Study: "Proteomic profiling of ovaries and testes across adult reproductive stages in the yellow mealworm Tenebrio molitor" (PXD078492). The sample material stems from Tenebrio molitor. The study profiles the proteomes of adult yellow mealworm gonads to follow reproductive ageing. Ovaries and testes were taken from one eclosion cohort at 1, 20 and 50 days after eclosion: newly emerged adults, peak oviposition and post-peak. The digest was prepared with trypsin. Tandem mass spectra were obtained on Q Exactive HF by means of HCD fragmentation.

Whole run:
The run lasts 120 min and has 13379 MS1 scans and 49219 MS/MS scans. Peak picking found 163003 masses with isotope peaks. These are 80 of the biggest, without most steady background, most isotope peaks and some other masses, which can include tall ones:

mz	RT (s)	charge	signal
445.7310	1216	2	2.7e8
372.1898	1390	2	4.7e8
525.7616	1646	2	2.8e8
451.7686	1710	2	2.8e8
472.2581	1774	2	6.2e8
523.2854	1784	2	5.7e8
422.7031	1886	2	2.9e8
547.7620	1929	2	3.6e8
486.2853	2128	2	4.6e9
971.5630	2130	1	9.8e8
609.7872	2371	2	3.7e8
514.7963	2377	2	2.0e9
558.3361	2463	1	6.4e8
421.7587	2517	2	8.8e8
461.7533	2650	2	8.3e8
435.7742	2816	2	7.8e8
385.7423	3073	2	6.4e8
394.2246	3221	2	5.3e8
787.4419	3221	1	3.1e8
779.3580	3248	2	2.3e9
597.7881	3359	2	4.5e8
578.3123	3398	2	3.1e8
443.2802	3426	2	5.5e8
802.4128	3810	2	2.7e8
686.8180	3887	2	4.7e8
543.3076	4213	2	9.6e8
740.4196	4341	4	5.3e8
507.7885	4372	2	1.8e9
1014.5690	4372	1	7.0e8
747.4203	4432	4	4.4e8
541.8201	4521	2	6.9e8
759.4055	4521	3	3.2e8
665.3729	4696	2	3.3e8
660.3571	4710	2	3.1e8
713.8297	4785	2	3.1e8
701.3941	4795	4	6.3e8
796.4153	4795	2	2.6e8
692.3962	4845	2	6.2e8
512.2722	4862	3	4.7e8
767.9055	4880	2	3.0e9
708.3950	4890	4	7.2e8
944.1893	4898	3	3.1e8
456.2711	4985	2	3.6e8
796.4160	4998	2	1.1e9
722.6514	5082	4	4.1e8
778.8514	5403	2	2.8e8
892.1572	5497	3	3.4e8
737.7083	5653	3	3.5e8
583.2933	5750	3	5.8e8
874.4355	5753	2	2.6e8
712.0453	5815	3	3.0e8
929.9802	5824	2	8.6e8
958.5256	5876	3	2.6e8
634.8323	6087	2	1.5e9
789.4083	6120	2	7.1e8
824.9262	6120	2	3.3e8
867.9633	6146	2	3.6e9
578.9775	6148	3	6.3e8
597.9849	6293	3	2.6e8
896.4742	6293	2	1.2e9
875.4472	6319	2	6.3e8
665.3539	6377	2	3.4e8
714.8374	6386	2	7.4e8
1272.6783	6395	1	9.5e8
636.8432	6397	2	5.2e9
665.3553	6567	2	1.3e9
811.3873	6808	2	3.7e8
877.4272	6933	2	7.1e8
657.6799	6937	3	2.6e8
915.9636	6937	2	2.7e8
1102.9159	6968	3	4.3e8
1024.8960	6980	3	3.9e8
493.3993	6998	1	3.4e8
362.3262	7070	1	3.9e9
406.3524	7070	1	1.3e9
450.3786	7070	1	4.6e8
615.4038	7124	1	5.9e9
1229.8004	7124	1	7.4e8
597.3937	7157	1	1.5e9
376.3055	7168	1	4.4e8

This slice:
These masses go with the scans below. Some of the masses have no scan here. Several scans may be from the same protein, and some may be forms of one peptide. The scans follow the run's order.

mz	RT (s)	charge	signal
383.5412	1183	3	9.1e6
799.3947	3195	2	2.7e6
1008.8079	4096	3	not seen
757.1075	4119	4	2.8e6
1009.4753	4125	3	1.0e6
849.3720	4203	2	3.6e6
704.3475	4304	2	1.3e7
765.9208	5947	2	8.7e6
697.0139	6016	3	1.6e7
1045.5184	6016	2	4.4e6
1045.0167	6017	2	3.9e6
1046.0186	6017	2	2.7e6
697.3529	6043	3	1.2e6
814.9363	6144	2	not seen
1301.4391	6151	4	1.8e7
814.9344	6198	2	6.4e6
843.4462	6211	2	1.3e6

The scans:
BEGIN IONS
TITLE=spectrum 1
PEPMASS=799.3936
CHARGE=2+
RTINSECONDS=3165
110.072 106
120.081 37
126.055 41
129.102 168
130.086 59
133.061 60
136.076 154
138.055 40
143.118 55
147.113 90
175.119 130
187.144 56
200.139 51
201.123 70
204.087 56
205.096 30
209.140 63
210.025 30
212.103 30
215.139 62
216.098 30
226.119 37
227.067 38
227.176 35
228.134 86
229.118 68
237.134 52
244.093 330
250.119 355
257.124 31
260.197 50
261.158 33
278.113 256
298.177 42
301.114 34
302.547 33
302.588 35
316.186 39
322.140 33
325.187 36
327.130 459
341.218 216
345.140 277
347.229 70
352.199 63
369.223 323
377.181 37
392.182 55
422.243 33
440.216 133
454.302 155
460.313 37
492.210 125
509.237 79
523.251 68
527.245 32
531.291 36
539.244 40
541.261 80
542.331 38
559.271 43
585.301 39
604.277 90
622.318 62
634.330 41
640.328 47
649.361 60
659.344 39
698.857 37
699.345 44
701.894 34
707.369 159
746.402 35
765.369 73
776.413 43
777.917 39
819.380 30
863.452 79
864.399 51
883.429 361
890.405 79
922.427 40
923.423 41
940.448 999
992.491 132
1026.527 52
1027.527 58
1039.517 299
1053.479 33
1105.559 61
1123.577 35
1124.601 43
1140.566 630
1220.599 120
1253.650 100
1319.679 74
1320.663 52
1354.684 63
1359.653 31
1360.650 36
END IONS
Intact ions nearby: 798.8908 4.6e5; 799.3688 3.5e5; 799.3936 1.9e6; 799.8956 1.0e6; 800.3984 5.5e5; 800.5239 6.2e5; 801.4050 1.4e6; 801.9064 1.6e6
Potential peptides:
1. DQTITVGPSNSEPPR, confident, 99%
Ion assignments: 940.448: y9, 1140.566: y11, 327.130: b3-18, 883.429: y8, 244.093: b2, 369.223: y3, 1039.517: y10, 345.140: b3, 440.216: b4-18, 175.119: y1, 1253.650: y12, 541.261: b5-18, 201.123: int(TV), 352.199: y3-17, 1354.684: y13, 215.139: int(TI), 187.144: int(TI-28), 640.328: b6-18, 699.345: y6, 559.271: b5, 298.177: int(TIT-18), 923.423: y9-17, 316.186: int(TIT), 585.301: y5, 227.067: b2-17, 216.098: a2

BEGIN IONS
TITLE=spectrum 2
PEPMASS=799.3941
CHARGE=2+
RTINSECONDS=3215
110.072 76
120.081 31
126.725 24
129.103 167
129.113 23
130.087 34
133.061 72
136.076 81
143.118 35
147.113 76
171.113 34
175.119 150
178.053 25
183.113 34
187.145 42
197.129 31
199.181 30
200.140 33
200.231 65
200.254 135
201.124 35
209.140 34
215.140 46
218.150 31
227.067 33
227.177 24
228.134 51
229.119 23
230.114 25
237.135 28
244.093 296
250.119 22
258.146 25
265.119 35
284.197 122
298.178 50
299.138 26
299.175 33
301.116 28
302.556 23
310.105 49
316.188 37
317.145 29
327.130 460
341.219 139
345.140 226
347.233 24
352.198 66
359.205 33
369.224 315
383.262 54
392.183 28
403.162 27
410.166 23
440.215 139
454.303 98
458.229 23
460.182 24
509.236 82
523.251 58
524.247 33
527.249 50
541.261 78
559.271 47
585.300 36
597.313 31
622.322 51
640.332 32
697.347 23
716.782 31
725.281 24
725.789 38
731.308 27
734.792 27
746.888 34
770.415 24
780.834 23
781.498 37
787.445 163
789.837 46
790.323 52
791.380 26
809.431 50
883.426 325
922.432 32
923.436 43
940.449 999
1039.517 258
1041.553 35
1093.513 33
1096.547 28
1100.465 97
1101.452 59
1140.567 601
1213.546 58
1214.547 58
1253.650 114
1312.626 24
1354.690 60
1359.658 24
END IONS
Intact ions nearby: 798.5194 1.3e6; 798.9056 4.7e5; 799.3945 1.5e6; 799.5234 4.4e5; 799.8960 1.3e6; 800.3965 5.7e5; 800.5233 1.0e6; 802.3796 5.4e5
The same precursor as scan 1. Shared peaks include scan 1's y3, y5, y8, y9, y10, y11, y12 and y13.
Potential peptides:
1. DQTITVGPSNSEPPR, confident, 99%
Ion assignments: 940.449: y9, 1140.567: y11, 327.130: b3-18, 883.426: y8, 369.224: y3, 244.093: b2, 1039.517: y10, 345.140: b3, 175.119: y1, 440.215: b4-18, 1253.650: y12, 541.261: b5-18, 352.198: y3-17, 1354.690: y13, 298.178: int(TIT-18), 559.271: b5, 215.140: int(TI), 187.145: int(TI-28), 316.188: int(TIT), 585.300: y5, 201.124: int(TV), 183.113: int(TV-18), 227.067: b2-17, 640.332: b6-18, 922.432: y9-18, 197.129: int(TI-18), 317.145: a3, 258.146: int(TVG), 230.114: int(QT), 697.347: b7-18, 458.229: b4, 129.113: imm(R)

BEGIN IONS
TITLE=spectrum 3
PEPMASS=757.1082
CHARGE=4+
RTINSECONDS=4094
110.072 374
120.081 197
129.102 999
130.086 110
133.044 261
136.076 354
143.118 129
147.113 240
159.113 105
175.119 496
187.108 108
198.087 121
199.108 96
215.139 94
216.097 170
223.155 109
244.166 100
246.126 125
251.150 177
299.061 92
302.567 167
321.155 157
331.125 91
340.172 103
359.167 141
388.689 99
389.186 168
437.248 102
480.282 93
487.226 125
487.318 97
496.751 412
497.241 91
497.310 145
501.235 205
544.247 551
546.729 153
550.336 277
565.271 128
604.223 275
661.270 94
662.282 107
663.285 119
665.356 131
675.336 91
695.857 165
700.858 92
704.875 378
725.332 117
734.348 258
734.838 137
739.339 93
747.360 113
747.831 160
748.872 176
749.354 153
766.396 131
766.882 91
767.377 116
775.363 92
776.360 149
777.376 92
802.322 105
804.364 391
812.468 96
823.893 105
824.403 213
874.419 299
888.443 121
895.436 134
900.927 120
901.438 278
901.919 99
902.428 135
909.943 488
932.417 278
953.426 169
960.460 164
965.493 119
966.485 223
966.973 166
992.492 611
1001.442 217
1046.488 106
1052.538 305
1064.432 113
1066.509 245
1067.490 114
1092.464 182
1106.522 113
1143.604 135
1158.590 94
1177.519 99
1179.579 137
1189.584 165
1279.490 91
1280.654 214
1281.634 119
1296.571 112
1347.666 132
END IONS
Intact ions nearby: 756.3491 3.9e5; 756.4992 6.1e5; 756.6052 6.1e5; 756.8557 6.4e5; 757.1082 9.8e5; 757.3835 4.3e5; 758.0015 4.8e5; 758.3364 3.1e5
Potential peptides:
1. RSDQGPYQC[+57.0215]IATNNAGTHSSNVDIYVR via the M+2 peak, confident, 99%
Ion assignments: 544.247: b5, 175.119: y1, 909.943: y17(2+), 804.364: b7, 110.072: imm(H), 136.076: imm(Y), 1052.538: y9, 874.419: y16(2+), 932.417: b8, 901.438: y17-17(2+), 550.336: y4, 133.044: imm(C(cam)), 966.485: y18(2+), 1092.464: b9, 1189.584: y10, 321.155: b6(2+), 546.729: b9(2+), 359.167: b3, 1347.666: y12, 665.356: y5, 487.226: b4, 900.927: y17-18(2+), 965.493: y8, 1046.488: y19(2+), 823.893: y15(2+), 437.248: y3, 700.858: y13-18(2+), 331.125: int(SDQ), 766.882: y14(2+)

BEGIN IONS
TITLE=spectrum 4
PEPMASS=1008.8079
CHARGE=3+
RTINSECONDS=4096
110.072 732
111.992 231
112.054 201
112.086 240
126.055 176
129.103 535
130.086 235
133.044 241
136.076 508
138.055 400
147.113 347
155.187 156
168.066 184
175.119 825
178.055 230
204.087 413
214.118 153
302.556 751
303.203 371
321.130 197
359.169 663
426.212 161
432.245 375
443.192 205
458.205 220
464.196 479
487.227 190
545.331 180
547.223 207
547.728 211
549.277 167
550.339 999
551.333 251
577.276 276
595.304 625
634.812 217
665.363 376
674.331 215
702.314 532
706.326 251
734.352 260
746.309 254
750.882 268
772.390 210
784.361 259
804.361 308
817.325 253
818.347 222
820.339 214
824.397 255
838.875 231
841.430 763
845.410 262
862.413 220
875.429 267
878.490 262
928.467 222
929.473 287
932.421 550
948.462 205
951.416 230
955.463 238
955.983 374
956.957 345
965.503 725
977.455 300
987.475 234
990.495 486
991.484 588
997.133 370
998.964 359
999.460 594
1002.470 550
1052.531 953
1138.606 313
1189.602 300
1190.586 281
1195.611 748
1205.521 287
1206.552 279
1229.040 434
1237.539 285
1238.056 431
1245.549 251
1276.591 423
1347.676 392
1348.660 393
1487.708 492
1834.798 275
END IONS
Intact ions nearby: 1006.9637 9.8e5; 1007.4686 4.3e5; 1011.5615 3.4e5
Potential peptides:
1. RSDQGPYQC[+57.0215]IATNNAGTHSSNVDIYVR via the M+1 peak, confident, 99%
Ion assignments: 550.339: y4, 1052.531: y9, 175.119: y1, 110.072: imm(H), 965.503: y8, 359.169: b3, 595.304: y10(2+), 932.421: b8, 1002.470: parent-18(3+), 136.076: imm(Y), 1229.040: b23-17(2+), 1276.591: b11, 1347.676: y12, 665.363: y5, 804.361: b7, 1189.602: y10, 1205.521: b10, 1237.539: b23(2+), 1834.798: b17, 878.490: y7, 133.044: imm(C(cam)), 112.086: imm(R-17), 838.875: b15(2+), 458.205: b8-17(2+), 674.331: y12(2+), 948.462: y8-17, 487.227: b4

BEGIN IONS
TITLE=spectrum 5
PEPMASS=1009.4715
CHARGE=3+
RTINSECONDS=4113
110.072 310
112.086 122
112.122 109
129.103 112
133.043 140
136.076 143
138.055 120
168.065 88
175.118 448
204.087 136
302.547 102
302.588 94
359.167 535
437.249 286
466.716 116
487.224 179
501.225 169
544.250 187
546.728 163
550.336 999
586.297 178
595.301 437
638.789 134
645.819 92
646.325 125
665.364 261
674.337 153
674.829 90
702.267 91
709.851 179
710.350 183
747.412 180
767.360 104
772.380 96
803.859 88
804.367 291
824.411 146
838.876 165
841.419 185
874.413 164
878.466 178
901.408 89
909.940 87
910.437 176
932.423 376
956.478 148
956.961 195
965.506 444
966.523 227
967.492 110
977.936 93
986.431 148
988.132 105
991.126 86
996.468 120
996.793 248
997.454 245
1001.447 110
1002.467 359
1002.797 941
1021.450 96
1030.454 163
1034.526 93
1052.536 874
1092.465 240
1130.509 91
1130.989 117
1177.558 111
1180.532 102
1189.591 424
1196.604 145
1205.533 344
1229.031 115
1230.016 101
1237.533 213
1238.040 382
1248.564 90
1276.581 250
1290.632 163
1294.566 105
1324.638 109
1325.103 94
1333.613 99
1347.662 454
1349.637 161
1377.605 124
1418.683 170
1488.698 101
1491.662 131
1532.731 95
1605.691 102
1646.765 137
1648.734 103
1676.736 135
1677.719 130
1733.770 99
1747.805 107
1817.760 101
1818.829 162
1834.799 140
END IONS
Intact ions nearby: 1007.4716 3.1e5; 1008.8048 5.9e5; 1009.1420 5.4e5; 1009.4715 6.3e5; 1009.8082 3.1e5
Potential peptides:
1. RSDQGPYQC[+57.0215]IATNNAGTHSSNVDIYVR via the M+3 peak, probable, 95%
Ion assignments: 550.336: y4, 1002.797: parent-17(3+), 1052.536: y9, 359.167: b3, 1347.662: y12, 175.118: y1, 965.506: y8, 595.301: y10(2+), 1189.591: y10, 1238.040: b23(2+) iso1, 932.423: b8, 1002.467: parent-18(3+), 1205.533: b10, 110.072: imm(H), 804.367: b7, 437.249: y3, 665.364: y5, 1276.581: b11, 1092.465: b9, 1237.533: b23(2+), 544.250: b5, 710.350: y13(2+) iso1, 747.412: y6-17, 709.851: y13(2+), 487.224: b4, 586.297: y10-18(2+), 878.466: y7, 910.437: y17(2+) iso1, 1418.683: y13, 838.876: b15(2+), 874.413: y16(2+), 546.728: b9(2+), 1290.632: y11, 674.337: y12(2+), 986.431: b18(2+), 136.076: imm(Y), 133.043: imm(C(cam)), 1834.799: b17, 1646.765: y15, 1676.736: b15, 638.789: b11(2+), 1491.662: b13, 646.325: y11(2+) iso1, 1377.605: b12, 112.086: imm(R-17), 466.716: b8(2+), 1229.031: b23-17(2+), 1747.805: y16, 1605.691: b14, 1817.760: b17-17, 1733.770: b16, 1021.450: b19-17(2+), 1532.731: y14, 1034.526: y9-18, 977.936: b18-17(2+), 645.819: y11(2+), 1130.509: b21(2+), 909.940: y17(2+)

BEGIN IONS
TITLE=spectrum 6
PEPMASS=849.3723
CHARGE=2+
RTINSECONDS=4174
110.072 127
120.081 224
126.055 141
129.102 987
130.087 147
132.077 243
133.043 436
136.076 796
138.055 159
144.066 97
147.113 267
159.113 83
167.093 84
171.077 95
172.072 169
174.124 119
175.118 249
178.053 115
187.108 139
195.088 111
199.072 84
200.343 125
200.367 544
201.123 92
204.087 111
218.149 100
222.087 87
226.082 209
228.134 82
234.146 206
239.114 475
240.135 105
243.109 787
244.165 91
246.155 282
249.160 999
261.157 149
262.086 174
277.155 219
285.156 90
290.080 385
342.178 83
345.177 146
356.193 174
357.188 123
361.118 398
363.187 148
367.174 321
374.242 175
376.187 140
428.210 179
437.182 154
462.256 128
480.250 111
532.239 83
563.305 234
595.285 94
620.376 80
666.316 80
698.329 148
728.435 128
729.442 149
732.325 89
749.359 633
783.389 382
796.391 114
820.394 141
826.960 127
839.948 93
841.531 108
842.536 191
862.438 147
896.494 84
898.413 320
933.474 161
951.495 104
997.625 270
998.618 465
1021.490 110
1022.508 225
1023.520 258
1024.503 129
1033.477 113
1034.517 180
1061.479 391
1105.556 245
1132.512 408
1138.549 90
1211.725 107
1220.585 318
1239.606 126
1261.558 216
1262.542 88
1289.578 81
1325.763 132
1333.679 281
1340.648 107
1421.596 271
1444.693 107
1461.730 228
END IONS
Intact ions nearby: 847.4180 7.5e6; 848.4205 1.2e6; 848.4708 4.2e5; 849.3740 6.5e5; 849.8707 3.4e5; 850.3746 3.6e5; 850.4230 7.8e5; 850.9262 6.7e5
Potential peptides:
1. YIC[+57.0215]EAYDGYTVESK, confident, 99%
Ion assignments: 249.160: a2, 129.102: y1-18, 136.076: imm(Y), 133.043: imm(C(cam)), 1132.512: y10, 361.118: int(C[+57.0215]EA), 1061.479: y9, 783.389: y7, 898.413: y8, 1421.596: y12, 147.113: y1, 563.305: y5, 277.155: b2, 1261.558: y11, 234.146: y2, 437.182: b3, 363.187: y3, 130.087: y1-17, 345.177: y3-18, 462.256: y4

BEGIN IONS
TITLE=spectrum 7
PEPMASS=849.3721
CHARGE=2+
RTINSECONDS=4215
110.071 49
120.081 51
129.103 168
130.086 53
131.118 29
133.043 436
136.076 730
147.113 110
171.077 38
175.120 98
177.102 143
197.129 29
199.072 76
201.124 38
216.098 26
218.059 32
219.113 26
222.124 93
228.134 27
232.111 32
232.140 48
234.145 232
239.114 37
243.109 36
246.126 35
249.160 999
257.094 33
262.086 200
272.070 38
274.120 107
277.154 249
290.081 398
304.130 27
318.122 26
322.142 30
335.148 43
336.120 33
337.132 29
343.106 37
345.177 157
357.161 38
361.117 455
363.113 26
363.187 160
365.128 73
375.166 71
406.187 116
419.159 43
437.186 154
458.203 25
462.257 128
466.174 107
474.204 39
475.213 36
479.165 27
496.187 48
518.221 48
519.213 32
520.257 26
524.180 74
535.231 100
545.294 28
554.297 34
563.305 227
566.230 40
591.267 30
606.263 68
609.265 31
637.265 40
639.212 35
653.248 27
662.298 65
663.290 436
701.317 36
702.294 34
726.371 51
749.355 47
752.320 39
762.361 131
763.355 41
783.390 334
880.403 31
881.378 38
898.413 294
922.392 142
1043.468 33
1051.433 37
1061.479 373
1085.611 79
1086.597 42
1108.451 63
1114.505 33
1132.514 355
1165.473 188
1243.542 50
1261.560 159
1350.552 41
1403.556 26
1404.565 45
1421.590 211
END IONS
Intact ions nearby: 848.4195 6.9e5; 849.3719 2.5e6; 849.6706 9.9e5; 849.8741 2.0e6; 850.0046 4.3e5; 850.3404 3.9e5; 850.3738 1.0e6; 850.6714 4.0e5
The same precursor as scan 6. Recurring here: scan 6's y4, y5, y7, y8, y9, y10, y11 and y12.
Potential peptides:
1. YIC[+57.0215]EAYDGYTVESK, confident, 99%
Ion assignments: 249.160: a2, 136.076: imm(Y), 361.117: int(C[+57.0215]EA), 133.043: imm(C(cam)), 290.081: int(C[+57.0215]E), 1061.479: y9, 1132.514: y10, 783.390: y7, 898.413: y8, 277.154: b2, 234.145: y2, 563.305: y5, 1421.590: y12, 262.086: int(C[+57.0215]E-28), 129.103: y1-18, 363.187: y3, 1261.560: y11, 345.177: y3-18, 437.186: b3, 462.257: y4, 147.113: y1, 274.120: int(IC[+57.0215]), 524.180: int(C[+57.0215]EAY), 130.086: y1-17, 726.371: y6, 1243.542: y11-18, 1404.565: y12-17, 637.265: b5, 566.230: b4, 474.204: int(IC[+57.0215]EA), 201.124: int(TV), 272.070: int(C[+57.0215]E-18), 343.106: int(C[+57.0215]EA-18), 246.126: int(IC[+57.0215]-28), 702.294: y12-18(2+), 1114.505: y10-18, 336.120: int(YDG), 1043.468: y9-18, 880.403: y8-18, 322.142: int(GYT), 545.294: y5-18, 304.130: int(GYT-18)

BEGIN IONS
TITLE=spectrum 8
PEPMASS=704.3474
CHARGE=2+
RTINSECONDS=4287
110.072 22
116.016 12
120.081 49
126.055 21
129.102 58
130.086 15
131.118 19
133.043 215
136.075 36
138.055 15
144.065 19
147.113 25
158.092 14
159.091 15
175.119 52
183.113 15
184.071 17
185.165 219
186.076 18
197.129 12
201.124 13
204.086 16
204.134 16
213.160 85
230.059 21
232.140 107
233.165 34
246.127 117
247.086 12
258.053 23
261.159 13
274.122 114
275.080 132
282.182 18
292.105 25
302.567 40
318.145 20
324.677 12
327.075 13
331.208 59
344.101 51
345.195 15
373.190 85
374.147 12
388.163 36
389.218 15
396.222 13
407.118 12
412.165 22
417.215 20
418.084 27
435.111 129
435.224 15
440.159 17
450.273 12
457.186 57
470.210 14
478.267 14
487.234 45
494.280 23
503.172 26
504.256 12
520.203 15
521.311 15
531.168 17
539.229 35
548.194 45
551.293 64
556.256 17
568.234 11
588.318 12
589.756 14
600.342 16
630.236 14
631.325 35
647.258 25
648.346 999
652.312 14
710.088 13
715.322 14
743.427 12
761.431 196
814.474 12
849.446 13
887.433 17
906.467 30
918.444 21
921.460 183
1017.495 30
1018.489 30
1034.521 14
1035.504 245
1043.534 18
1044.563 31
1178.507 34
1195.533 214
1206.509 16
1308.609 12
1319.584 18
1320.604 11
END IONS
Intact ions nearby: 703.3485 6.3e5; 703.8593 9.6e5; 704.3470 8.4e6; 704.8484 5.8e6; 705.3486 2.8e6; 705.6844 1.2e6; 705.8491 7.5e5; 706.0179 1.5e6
Potential peptides:
1. VLC[+57.0215]NC[+57.0215]LPGYVGR, confident, 99%
Ion assignments: 648.346: y6, 1035.504: y9, 185.165: a2, 133.043: imm(C(cam)), 1195.533: y10, 761.431: y7, 921.460: y8, 275.080: int(C[+57.0215]N), 435.111: int(C[+57.0215]NC[+57.0215]), 246.127: int(LC[+57.0215]-28), 274.122: int(LC[+57.0215]), 232.140: y2, 373.190: b3, 213.160: b2, 551.293: y5, 331.208: y3, 175.119: y1, 548.194: int(LC[+57.0215]NC[+57.0215]), 487.234: b4, 388.163: int(LC[+57.0215]N), 136.075: imm(Y), 631.325: y6-17, 1178.507: y10-17, 647.258: b5, 318.145: int(PGY), 417.215: int(PGYV), 345.195: a3, 470.210: b4-17, 589.756: y10-17(2+), 158.092: y1-17, 630.236: b5-17, 1308.609: y11, 247.086: int(C[+57.0215]N-28), 324.677: y6(2+)

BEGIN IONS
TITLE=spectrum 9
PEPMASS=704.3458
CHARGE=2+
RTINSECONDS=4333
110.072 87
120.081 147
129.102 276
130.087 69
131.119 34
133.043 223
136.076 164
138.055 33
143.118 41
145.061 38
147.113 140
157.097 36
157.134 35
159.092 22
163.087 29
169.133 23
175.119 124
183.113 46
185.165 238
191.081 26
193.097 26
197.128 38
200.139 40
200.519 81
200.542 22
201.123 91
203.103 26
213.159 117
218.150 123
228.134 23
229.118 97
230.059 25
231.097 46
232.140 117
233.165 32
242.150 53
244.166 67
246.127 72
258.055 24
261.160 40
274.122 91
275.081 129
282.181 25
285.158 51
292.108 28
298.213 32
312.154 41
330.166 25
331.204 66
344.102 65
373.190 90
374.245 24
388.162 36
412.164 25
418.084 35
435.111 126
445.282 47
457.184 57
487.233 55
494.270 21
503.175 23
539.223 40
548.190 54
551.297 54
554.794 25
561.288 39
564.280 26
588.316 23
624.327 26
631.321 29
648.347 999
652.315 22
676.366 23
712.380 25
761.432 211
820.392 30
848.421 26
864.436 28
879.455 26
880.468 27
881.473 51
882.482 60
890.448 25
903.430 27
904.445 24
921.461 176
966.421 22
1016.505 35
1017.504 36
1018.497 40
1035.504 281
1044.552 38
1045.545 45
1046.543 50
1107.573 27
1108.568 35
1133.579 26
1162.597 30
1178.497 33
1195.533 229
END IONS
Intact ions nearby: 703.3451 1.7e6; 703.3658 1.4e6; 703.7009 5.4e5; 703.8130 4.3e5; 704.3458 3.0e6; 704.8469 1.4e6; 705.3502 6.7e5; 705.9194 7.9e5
Same precursor as scan 8. Shared peaks include scan 8's y2, y3, y5, y6, y7, y8, y9 and y10.
Potential peptides:
1. VLC[+57.0215]NC[+57.0215]LPGYVGR, confident, 99%
Ion assignments: 648.347: y6, 1035.504: y9, 129.102: int(VG-28), 185.165: a2, 1195.533: y10, 133.043: imm(C(cam)), 761.432: y7, 921.461: y8, 136.076: imm(Y), 275.081: int(C[+57.0215]N), 435.111: int(C[+57.0215]NC[+57.0215]), 175.119: y1, 213.159: b2, 232.140: y2, 274.122: int(LC[+57.0215]), 373.190: b3, 246.127: int(LC[+57.0215]-28), 331.204: y3, 487.233: b4, 551.297: y5, 157.097: int(VG), 388.162: int(LC[+57.0215]N), 1178.497: y10-17, 631.321: y6-17, 494.270: y4

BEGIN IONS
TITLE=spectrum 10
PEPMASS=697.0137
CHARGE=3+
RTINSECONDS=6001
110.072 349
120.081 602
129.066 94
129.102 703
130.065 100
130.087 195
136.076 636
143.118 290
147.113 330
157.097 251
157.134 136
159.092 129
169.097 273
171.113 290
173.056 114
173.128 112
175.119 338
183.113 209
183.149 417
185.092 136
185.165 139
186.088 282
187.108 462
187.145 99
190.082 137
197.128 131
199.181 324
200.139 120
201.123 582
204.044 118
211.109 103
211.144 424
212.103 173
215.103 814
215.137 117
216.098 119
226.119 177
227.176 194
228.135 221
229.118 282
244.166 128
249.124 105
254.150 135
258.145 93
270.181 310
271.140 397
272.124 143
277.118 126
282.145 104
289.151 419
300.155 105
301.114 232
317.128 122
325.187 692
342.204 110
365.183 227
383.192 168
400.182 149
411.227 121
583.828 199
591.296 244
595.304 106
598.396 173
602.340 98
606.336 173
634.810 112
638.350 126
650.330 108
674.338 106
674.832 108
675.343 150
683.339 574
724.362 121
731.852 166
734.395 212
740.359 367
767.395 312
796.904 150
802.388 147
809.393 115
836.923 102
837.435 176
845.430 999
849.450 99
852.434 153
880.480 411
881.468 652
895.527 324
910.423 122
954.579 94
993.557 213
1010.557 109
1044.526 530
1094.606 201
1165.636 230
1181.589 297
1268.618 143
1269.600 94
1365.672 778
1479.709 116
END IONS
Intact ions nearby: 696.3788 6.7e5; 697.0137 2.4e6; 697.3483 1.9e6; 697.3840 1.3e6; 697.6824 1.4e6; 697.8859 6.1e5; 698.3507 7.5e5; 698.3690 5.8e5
Potential peptides:
1. VDGQPLNPSHYFQNGLFR, confident, 99%
Ion assignments: 845.430: y14(2+), 215.103: b2, 1365.672: y11, 325.187: int(PLN), 881.468: y7, 136.076: imm(Y), 120.081: imm(F), 683.339: y11(2+), 1044.526: y8, 187.108: a2, 740.359: y12(2+), 110.072: imm(H), 175.119: y1, 1181.589: y9, 591.296: y9(2+), 301.114: int(DGQ), 734.395: y6, 606.336: y5, 731.852: y12-17(2+), 796.904: y13(2+), 400.182: b4, 272.124: b3, 1268.618: y10, 724.362: b7, 1479.709: y12, 634.810: y10(2+), 674.832: y11-17(2+), 674.338: y11-18(2+), 836.923: y14-17(2+)

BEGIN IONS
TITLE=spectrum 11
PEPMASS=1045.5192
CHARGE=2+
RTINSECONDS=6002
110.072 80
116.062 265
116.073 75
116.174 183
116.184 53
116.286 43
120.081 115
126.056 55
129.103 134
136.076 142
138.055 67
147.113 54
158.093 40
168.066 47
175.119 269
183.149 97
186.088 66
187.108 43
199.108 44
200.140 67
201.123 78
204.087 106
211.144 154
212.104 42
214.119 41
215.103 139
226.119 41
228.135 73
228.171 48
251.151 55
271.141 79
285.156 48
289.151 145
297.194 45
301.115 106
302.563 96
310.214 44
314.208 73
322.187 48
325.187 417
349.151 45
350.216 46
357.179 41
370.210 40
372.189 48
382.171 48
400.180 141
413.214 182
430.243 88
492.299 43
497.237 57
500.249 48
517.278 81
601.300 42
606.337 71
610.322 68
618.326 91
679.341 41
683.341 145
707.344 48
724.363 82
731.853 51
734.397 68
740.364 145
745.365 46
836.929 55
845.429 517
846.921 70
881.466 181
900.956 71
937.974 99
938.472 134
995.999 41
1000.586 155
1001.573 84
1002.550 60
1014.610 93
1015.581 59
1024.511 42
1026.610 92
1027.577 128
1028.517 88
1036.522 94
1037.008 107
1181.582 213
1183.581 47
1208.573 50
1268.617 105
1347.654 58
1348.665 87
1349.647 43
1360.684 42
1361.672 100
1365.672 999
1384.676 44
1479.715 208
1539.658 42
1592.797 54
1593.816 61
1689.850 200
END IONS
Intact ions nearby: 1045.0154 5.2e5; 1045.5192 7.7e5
Potential peptides:
1. VDGQPLNPSHYFQNGLFR via the M+1 peak, confident, 99%
Ion assignments: 1365.672: y11, 845.429: y14(2+), 325.187: int(PLN), 175.119: y1, 1181.582: y9, 1479.715: y12, 1689.850: y14, 413.214: int(QNGL), 881.466: y7, 211.144: int(PL), 683.341: y11(2+), 740.364: y12(2+), 136.076: imm(Y), 400.180: b4, 215.103: b2, 938.472: y16(2+) iso1, 120.081: imm(F), 301.115: int(DGQ), 1268.617: y10, 937.974: y16(2+), 183.149: int(PL-28), 1348.665: y11-18 iso1, 724.363: b7, 110.072: imm(H), 228.135: int(LN), 606.337: y5, 900.956: y15-17(2+), 734.397: y6, 610.322: b6, 200.140: int(LN-28), 186.088: int(GQ), 1347.654: y11-18, 497.237: b5, 1592.797: y13, 731.853: y12-17(2+), 1208.573: b11, 372.189: a4, 322.187: y2, 382.171: b4-18, 707.344: b7-17, 285.156: int(NGL), 492.299: y4, 187.108: a2, 212.104: int(NP), 226.119: int(QP), 158.093: y1-17

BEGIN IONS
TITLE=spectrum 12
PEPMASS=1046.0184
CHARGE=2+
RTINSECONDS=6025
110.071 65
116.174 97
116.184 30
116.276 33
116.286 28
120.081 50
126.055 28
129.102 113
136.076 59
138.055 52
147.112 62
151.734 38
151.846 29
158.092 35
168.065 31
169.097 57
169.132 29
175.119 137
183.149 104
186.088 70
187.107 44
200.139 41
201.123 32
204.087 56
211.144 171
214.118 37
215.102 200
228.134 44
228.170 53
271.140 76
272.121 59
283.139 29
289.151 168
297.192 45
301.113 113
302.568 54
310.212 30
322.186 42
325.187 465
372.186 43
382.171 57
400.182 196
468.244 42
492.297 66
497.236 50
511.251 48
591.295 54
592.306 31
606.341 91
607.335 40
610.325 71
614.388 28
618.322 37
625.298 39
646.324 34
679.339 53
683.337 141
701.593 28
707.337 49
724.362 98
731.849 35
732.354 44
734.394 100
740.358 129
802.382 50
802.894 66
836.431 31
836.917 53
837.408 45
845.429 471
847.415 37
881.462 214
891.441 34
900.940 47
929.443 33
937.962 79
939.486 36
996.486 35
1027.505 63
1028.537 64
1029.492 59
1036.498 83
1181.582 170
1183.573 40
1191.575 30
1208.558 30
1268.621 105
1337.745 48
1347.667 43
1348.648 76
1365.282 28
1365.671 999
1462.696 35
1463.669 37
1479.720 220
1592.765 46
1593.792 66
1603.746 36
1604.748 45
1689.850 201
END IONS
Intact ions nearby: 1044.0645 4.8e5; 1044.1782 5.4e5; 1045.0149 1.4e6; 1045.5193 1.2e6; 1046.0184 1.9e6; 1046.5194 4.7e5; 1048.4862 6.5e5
Potential peptides:
1. VDGQPLNPSHYFQNGLFR via the M+2 peak, confident, 99%
Ion assignments: 1365.671: y11, 845.429: y14(2+), 325.187: int(PLN), 1479.720: y12, 881.462: y7, 1689.850: y14, 215.102: b2, 400.182: b4, 211.144: int(PL), 1181.582: y9, 683.337: y11(2+), 175.119: y1, 740.358: y12(2+), 301.113: int(DGQ), 1268.621: y10, 183.149: int(PL-28), 734.394: y6, 724.362: b7, 606.341: y5, 1036.498: parent-17(2+), 937.962: y16(2+), 1348.648: y11-17, 610.325: b6, 186.088: int(GQ), 492.297: y4, 110.071: imm(H), 1027.505: b10-18, 272.121: b3, 136.076: imm(Y), 382.171: b4-18, 591.295: y9(2+), 836.917: y14-17(2+), 120.081: imm(F), 497.236: b5, 707.337: b7-17, 900.940: y15-17(2+), 228.134: int(LN), 732.354: y12-17(2+) iso1, 187.107: a2, 1347.667: y11-18, 372.186: a4, 322.186: y2, 200.139: int(LN-28), 158.092: y1-17, 1462.696: y12-17, 731.849: y12-17(2+), 592.306: b6-18, 836.431: y14-18(2+), 1208.558: b11, 283.139: int(GQP)

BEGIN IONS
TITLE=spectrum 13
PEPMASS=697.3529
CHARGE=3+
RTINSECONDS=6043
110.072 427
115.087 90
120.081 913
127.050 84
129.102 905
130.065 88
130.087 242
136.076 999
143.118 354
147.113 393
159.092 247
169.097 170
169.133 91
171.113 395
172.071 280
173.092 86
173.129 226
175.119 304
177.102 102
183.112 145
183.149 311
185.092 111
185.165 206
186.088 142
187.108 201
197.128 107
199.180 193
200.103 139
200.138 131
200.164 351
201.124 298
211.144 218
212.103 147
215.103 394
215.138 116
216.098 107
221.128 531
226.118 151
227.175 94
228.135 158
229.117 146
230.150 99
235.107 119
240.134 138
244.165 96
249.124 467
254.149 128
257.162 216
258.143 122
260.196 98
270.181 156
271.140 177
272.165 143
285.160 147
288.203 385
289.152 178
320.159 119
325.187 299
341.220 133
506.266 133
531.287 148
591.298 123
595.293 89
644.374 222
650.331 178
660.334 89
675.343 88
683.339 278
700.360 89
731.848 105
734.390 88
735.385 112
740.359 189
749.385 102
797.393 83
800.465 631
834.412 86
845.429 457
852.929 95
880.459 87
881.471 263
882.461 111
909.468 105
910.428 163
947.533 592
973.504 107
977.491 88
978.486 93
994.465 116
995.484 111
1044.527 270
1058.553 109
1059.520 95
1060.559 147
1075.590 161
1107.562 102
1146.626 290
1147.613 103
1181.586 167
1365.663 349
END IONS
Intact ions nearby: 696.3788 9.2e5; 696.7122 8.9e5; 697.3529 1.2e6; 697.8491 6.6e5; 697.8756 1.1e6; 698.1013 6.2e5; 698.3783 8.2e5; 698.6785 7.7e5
Potential peptides:
1. VDGQPLNPSHYFQNGLFR via the M+1 peak, probable, 90%
Ion assignments: 136.076: imm(Y), 120.081: imm(F), 845.429: y14(2+), 110.072: imm(H), 215.103: b2, 1365.663: y11, 175.119: y1, 325.187: int(PLN), 683.339: y11(2+), 1044.527: y8, 881.471: y7, 187.108: a2, 740.359: y12(2+), 1181.586: y9, 591.298: y9(2+), 995.484: y17(2+), 731.848: y12-17(2+), 734.390: y6

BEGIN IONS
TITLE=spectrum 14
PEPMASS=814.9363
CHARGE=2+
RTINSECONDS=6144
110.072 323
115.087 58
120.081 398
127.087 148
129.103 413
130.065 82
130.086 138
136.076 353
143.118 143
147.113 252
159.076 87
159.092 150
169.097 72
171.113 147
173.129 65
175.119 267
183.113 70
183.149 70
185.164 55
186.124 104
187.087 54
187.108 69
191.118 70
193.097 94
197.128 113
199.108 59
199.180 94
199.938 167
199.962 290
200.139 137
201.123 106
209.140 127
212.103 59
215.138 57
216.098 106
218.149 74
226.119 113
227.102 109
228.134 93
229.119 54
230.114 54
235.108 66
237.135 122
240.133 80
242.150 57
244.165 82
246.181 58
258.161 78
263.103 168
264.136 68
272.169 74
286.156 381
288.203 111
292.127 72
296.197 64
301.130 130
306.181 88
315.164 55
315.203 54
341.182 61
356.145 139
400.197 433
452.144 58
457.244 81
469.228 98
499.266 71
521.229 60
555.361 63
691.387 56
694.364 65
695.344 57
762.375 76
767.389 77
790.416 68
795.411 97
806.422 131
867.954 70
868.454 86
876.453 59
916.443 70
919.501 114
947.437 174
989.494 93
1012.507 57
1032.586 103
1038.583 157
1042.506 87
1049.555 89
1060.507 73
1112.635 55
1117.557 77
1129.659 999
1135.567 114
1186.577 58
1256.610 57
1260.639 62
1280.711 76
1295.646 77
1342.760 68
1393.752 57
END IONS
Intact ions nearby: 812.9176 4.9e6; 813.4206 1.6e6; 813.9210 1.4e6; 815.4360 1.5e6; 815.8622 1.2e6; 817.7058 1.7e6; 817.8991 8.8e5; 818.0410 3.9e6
Potential peptides:
1. GILDIQNLQISDSGR, probable, 90%
Ion assignments: 175.119: y1, 171.113: b2, 143.118: a2, 806.422: parent-17(2+), 989.494: y9, 1117.557: y10, 762.375: y7, 521.229: y5

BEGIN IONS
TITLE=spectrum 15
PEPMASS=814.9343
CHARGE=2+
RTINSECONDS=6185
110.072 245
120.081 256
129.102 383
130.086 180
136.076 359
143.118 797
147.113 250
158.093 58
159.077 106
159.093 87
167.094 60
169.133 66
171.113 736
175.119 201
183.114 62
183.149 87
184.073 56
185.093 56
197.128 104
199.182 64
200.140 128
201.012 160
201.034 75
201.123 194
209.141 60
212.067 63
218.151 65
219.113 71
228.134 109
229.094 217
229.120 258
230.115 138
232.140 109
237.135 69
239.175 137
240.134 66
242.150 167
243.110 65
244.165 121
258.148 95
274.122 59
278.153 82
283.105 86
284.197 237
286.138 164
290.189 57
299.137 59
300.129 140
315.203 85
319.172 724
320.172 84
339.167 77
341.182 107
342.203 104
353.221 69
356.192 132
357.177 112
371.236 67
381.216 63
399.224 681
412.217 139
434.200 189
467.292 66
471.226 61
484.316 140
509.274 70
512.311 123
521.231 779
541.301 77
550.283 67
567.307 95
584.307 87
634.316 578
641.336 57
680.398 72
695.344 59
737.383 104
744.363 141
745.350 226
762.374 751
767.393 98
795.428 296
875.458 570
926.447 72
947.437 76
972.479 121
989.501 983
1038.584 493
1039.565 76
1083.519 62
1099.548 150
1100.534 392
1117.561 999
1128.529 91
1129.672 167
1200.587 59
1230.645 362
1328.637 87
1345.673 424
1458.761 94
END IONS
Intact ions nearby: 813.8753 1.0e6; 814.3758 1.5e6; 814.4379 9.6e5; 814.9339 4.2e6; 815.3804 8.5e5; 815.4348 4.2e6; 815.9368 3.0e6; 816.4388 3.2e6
The same precursor as scan 14. Recurring here: that scan's b2, y1, y5, y7, y9 and y10.
Potential peptides:
1. GILDIQNLQISDSGR, confident, 99%
Ion assignments: 1117.561: y10, 989.501: y9, 143.118: a2, 521.231: y5, 762.374: y7, 171.113: b2, 319.172: y3, 399.224: b4, 634.316: y6, 875.458: y8, 1345.673: y12, 1100.534: y10-17, 1230.645: y11, 229.120: int(LD), 284.197: b3, 745.350: y7-17, 175.119: y1, 201.123: int(IS), 434.200: y4, 242.150: int(IQ), 1099.548: y10-18, 744.363: y7-18, 484.316: a5, 356.192: int(IQN), 200.140: int(NL-28), 512.311: b5, 972.479: y9-17, 357.177: int(DIQ), 232.140: y2, 228.134: int(NL), 342.203: int(ILD), 737.383: b7-17, 1458.761: y13, 1328.637: y12-17, 550.283: y10-18(2+), 243.110: int(QN), 381.216: b4-18, 183.114: int(IS-18), 158.093: y1-17

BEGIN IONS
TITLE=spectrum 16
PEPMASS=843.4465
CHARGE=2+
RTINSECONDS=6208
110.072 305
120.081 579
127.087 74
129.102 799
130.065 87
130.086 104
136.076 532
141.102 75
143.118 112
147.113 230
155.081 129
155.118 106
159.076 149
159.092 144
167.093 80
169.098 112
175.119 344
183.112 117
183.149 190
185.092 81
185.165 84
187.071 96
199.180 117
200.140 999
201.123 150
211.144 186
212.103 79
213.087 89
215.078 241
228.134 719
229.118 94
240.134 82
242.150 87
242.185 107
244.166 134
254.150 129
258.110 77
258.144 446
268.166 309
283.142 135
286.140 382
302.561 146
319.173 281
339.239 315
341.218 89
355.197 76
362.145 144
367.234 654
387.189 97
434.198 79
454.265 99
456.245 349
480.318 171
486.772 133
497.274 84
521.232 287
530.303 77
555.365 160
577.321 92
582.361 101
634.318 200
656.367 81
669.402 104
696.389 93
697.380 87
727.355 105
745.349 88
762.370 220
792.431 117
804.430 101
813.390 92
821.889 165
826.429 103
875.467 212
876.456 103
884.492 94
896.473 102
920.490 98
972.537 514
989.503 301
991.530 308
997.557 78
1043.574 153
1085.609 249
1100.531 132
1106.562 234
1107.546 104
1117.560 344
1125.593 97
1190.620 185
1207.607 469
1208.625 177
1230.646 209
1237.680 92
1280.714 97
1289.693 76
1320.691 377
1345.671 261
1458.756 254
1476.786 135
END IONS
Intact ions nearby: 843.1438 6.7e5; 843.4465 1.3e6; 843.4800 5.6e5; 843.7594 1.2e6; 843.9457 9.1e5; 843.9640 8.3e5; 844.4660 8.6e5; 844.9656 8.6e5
Against scan 14, the neutral mass is about 57.02 Da heavier. The peaks in common include that scan's y1, y5, y7, y9 and y10. Moved by the same mass: that scan's b2 to 228.134.
Potential peptides:
1. [+57.0215]-GILDIQNLQISDSGR, likely, 70%
2. something unlisted, unlikely, 30%
Ion assignments: 200.140: a2, 228.134: b2, 456.245: b4, 1117.560: y10, 175.119: y1, 989.503: y9, 521.232: y5, 319.173: y3, 1345.671: y12, 1458.756: y13, 762.370: y7, 875.467: y8, 1230.646: y11, 634.318: y6, 1100.531: y10-17, 341.218: b3, 745.349: y7-17, 434.198: y4

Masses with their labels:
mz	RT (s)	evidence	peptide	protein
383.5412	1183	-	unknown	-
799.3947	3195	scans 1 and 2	DQTITVGPSNSEPPR	Basement membrane-specific heparan sulfate proteoglycan core protein (A0A8J6HA11)
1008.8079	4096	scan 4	RSDQGPYQC[+57.0215]IATNNAGTHSSNVDIYVR via the M+1 peak	Basement membrane-specific heparan sulfate proteoglycan core protein (A0A8J6HA11)
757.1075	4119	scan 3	RSDQGPYQC[+57.0215]IATNNAGTHSSNVDIYVR via the M+2 peak	Basement membrane-specific heparan sulfate proteoglycan core protein (A0A8J6HA11)
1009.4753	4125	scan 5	RSDQGPYQC[+57.0215]IATNNAGTHSSNVDIYVR via the M+3 peak	Basement membrane-specific heparan sulfate proteoglycan core protein (A0A8J6HA11)
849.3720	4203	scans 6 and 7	YIC[+57.0215]EAYDGYTVESK	Basement membrane-specific heparan sulfate proteoglycan core protein (A0A8J6HA11)
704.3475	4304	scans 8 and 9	VLC[+57.0215]NC[+57.0215]LPGYVGR	Basement membrane-specific heparan sulfate proteoglycan core protein (A0A8J6HA11)
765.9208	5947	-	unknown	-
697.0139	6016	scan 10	VDGQPLNPSHYFQNGLFR	Basement membrane-specific heparan sulfate proteoglycan core protein (A0A8J6HA11)
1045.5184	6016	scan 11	VDGQPLNPSHYFQNGLFR via the M+1 peak	Basement membrane-specific heparan sulfate proteoglycan core protein (A0A8J6HA11)
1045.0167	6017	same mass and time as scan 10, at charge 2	VDGQPLNPSHYFQNGLFR	Basement membrane-specific heparan sulfate proteoglycan core protein (A0A8J6HA11)
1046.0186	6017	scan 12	VDGQPLNPSHYFQNGLFR via the M+2 peak	Basement membrane-specific heparan sulfate proteoglycan core protein (A0A8J6HA11)
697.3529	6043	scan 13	VDGQPLNPSHYFQNGLFR via the M+1 peak	Basement membrane-specific heparan sulfate proteoglycan core protein (A0A8J6HA11)
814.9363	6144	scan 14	GILDIQNLQISDSGR	Basement membrane-specific heparan sulfate proteoglycan core protein (A0A8J6HA11)
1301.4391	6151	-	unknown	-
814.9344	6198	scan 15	GILDIQNLQISDSGR	Basement membrane-specific heparan sulfate proteoglycan core protein (A0A8J6HA11)
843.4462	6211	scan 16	[+57.0215]-GILDIQNLQISDSGR (uncertain)	Basement membrane-specific heparan sulfate proteoglycan core protein (A0A8J6HA11), if the peptide is right

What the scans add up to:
- Scans 1, 2, 3, 4, 5, 6, 7, 8, 9, 10, 11, 12, 13, 14 and 15: 6 peptides of Basement membrane-specific heparan sulfate proteoglycan core protein (GEV33_012193, A0A8J6HA11). These scans cover residues 1930-1941, 2022-2065, 2100-2117 and 2123-2149 of its 4231 residues. Scan 16 may belong here too.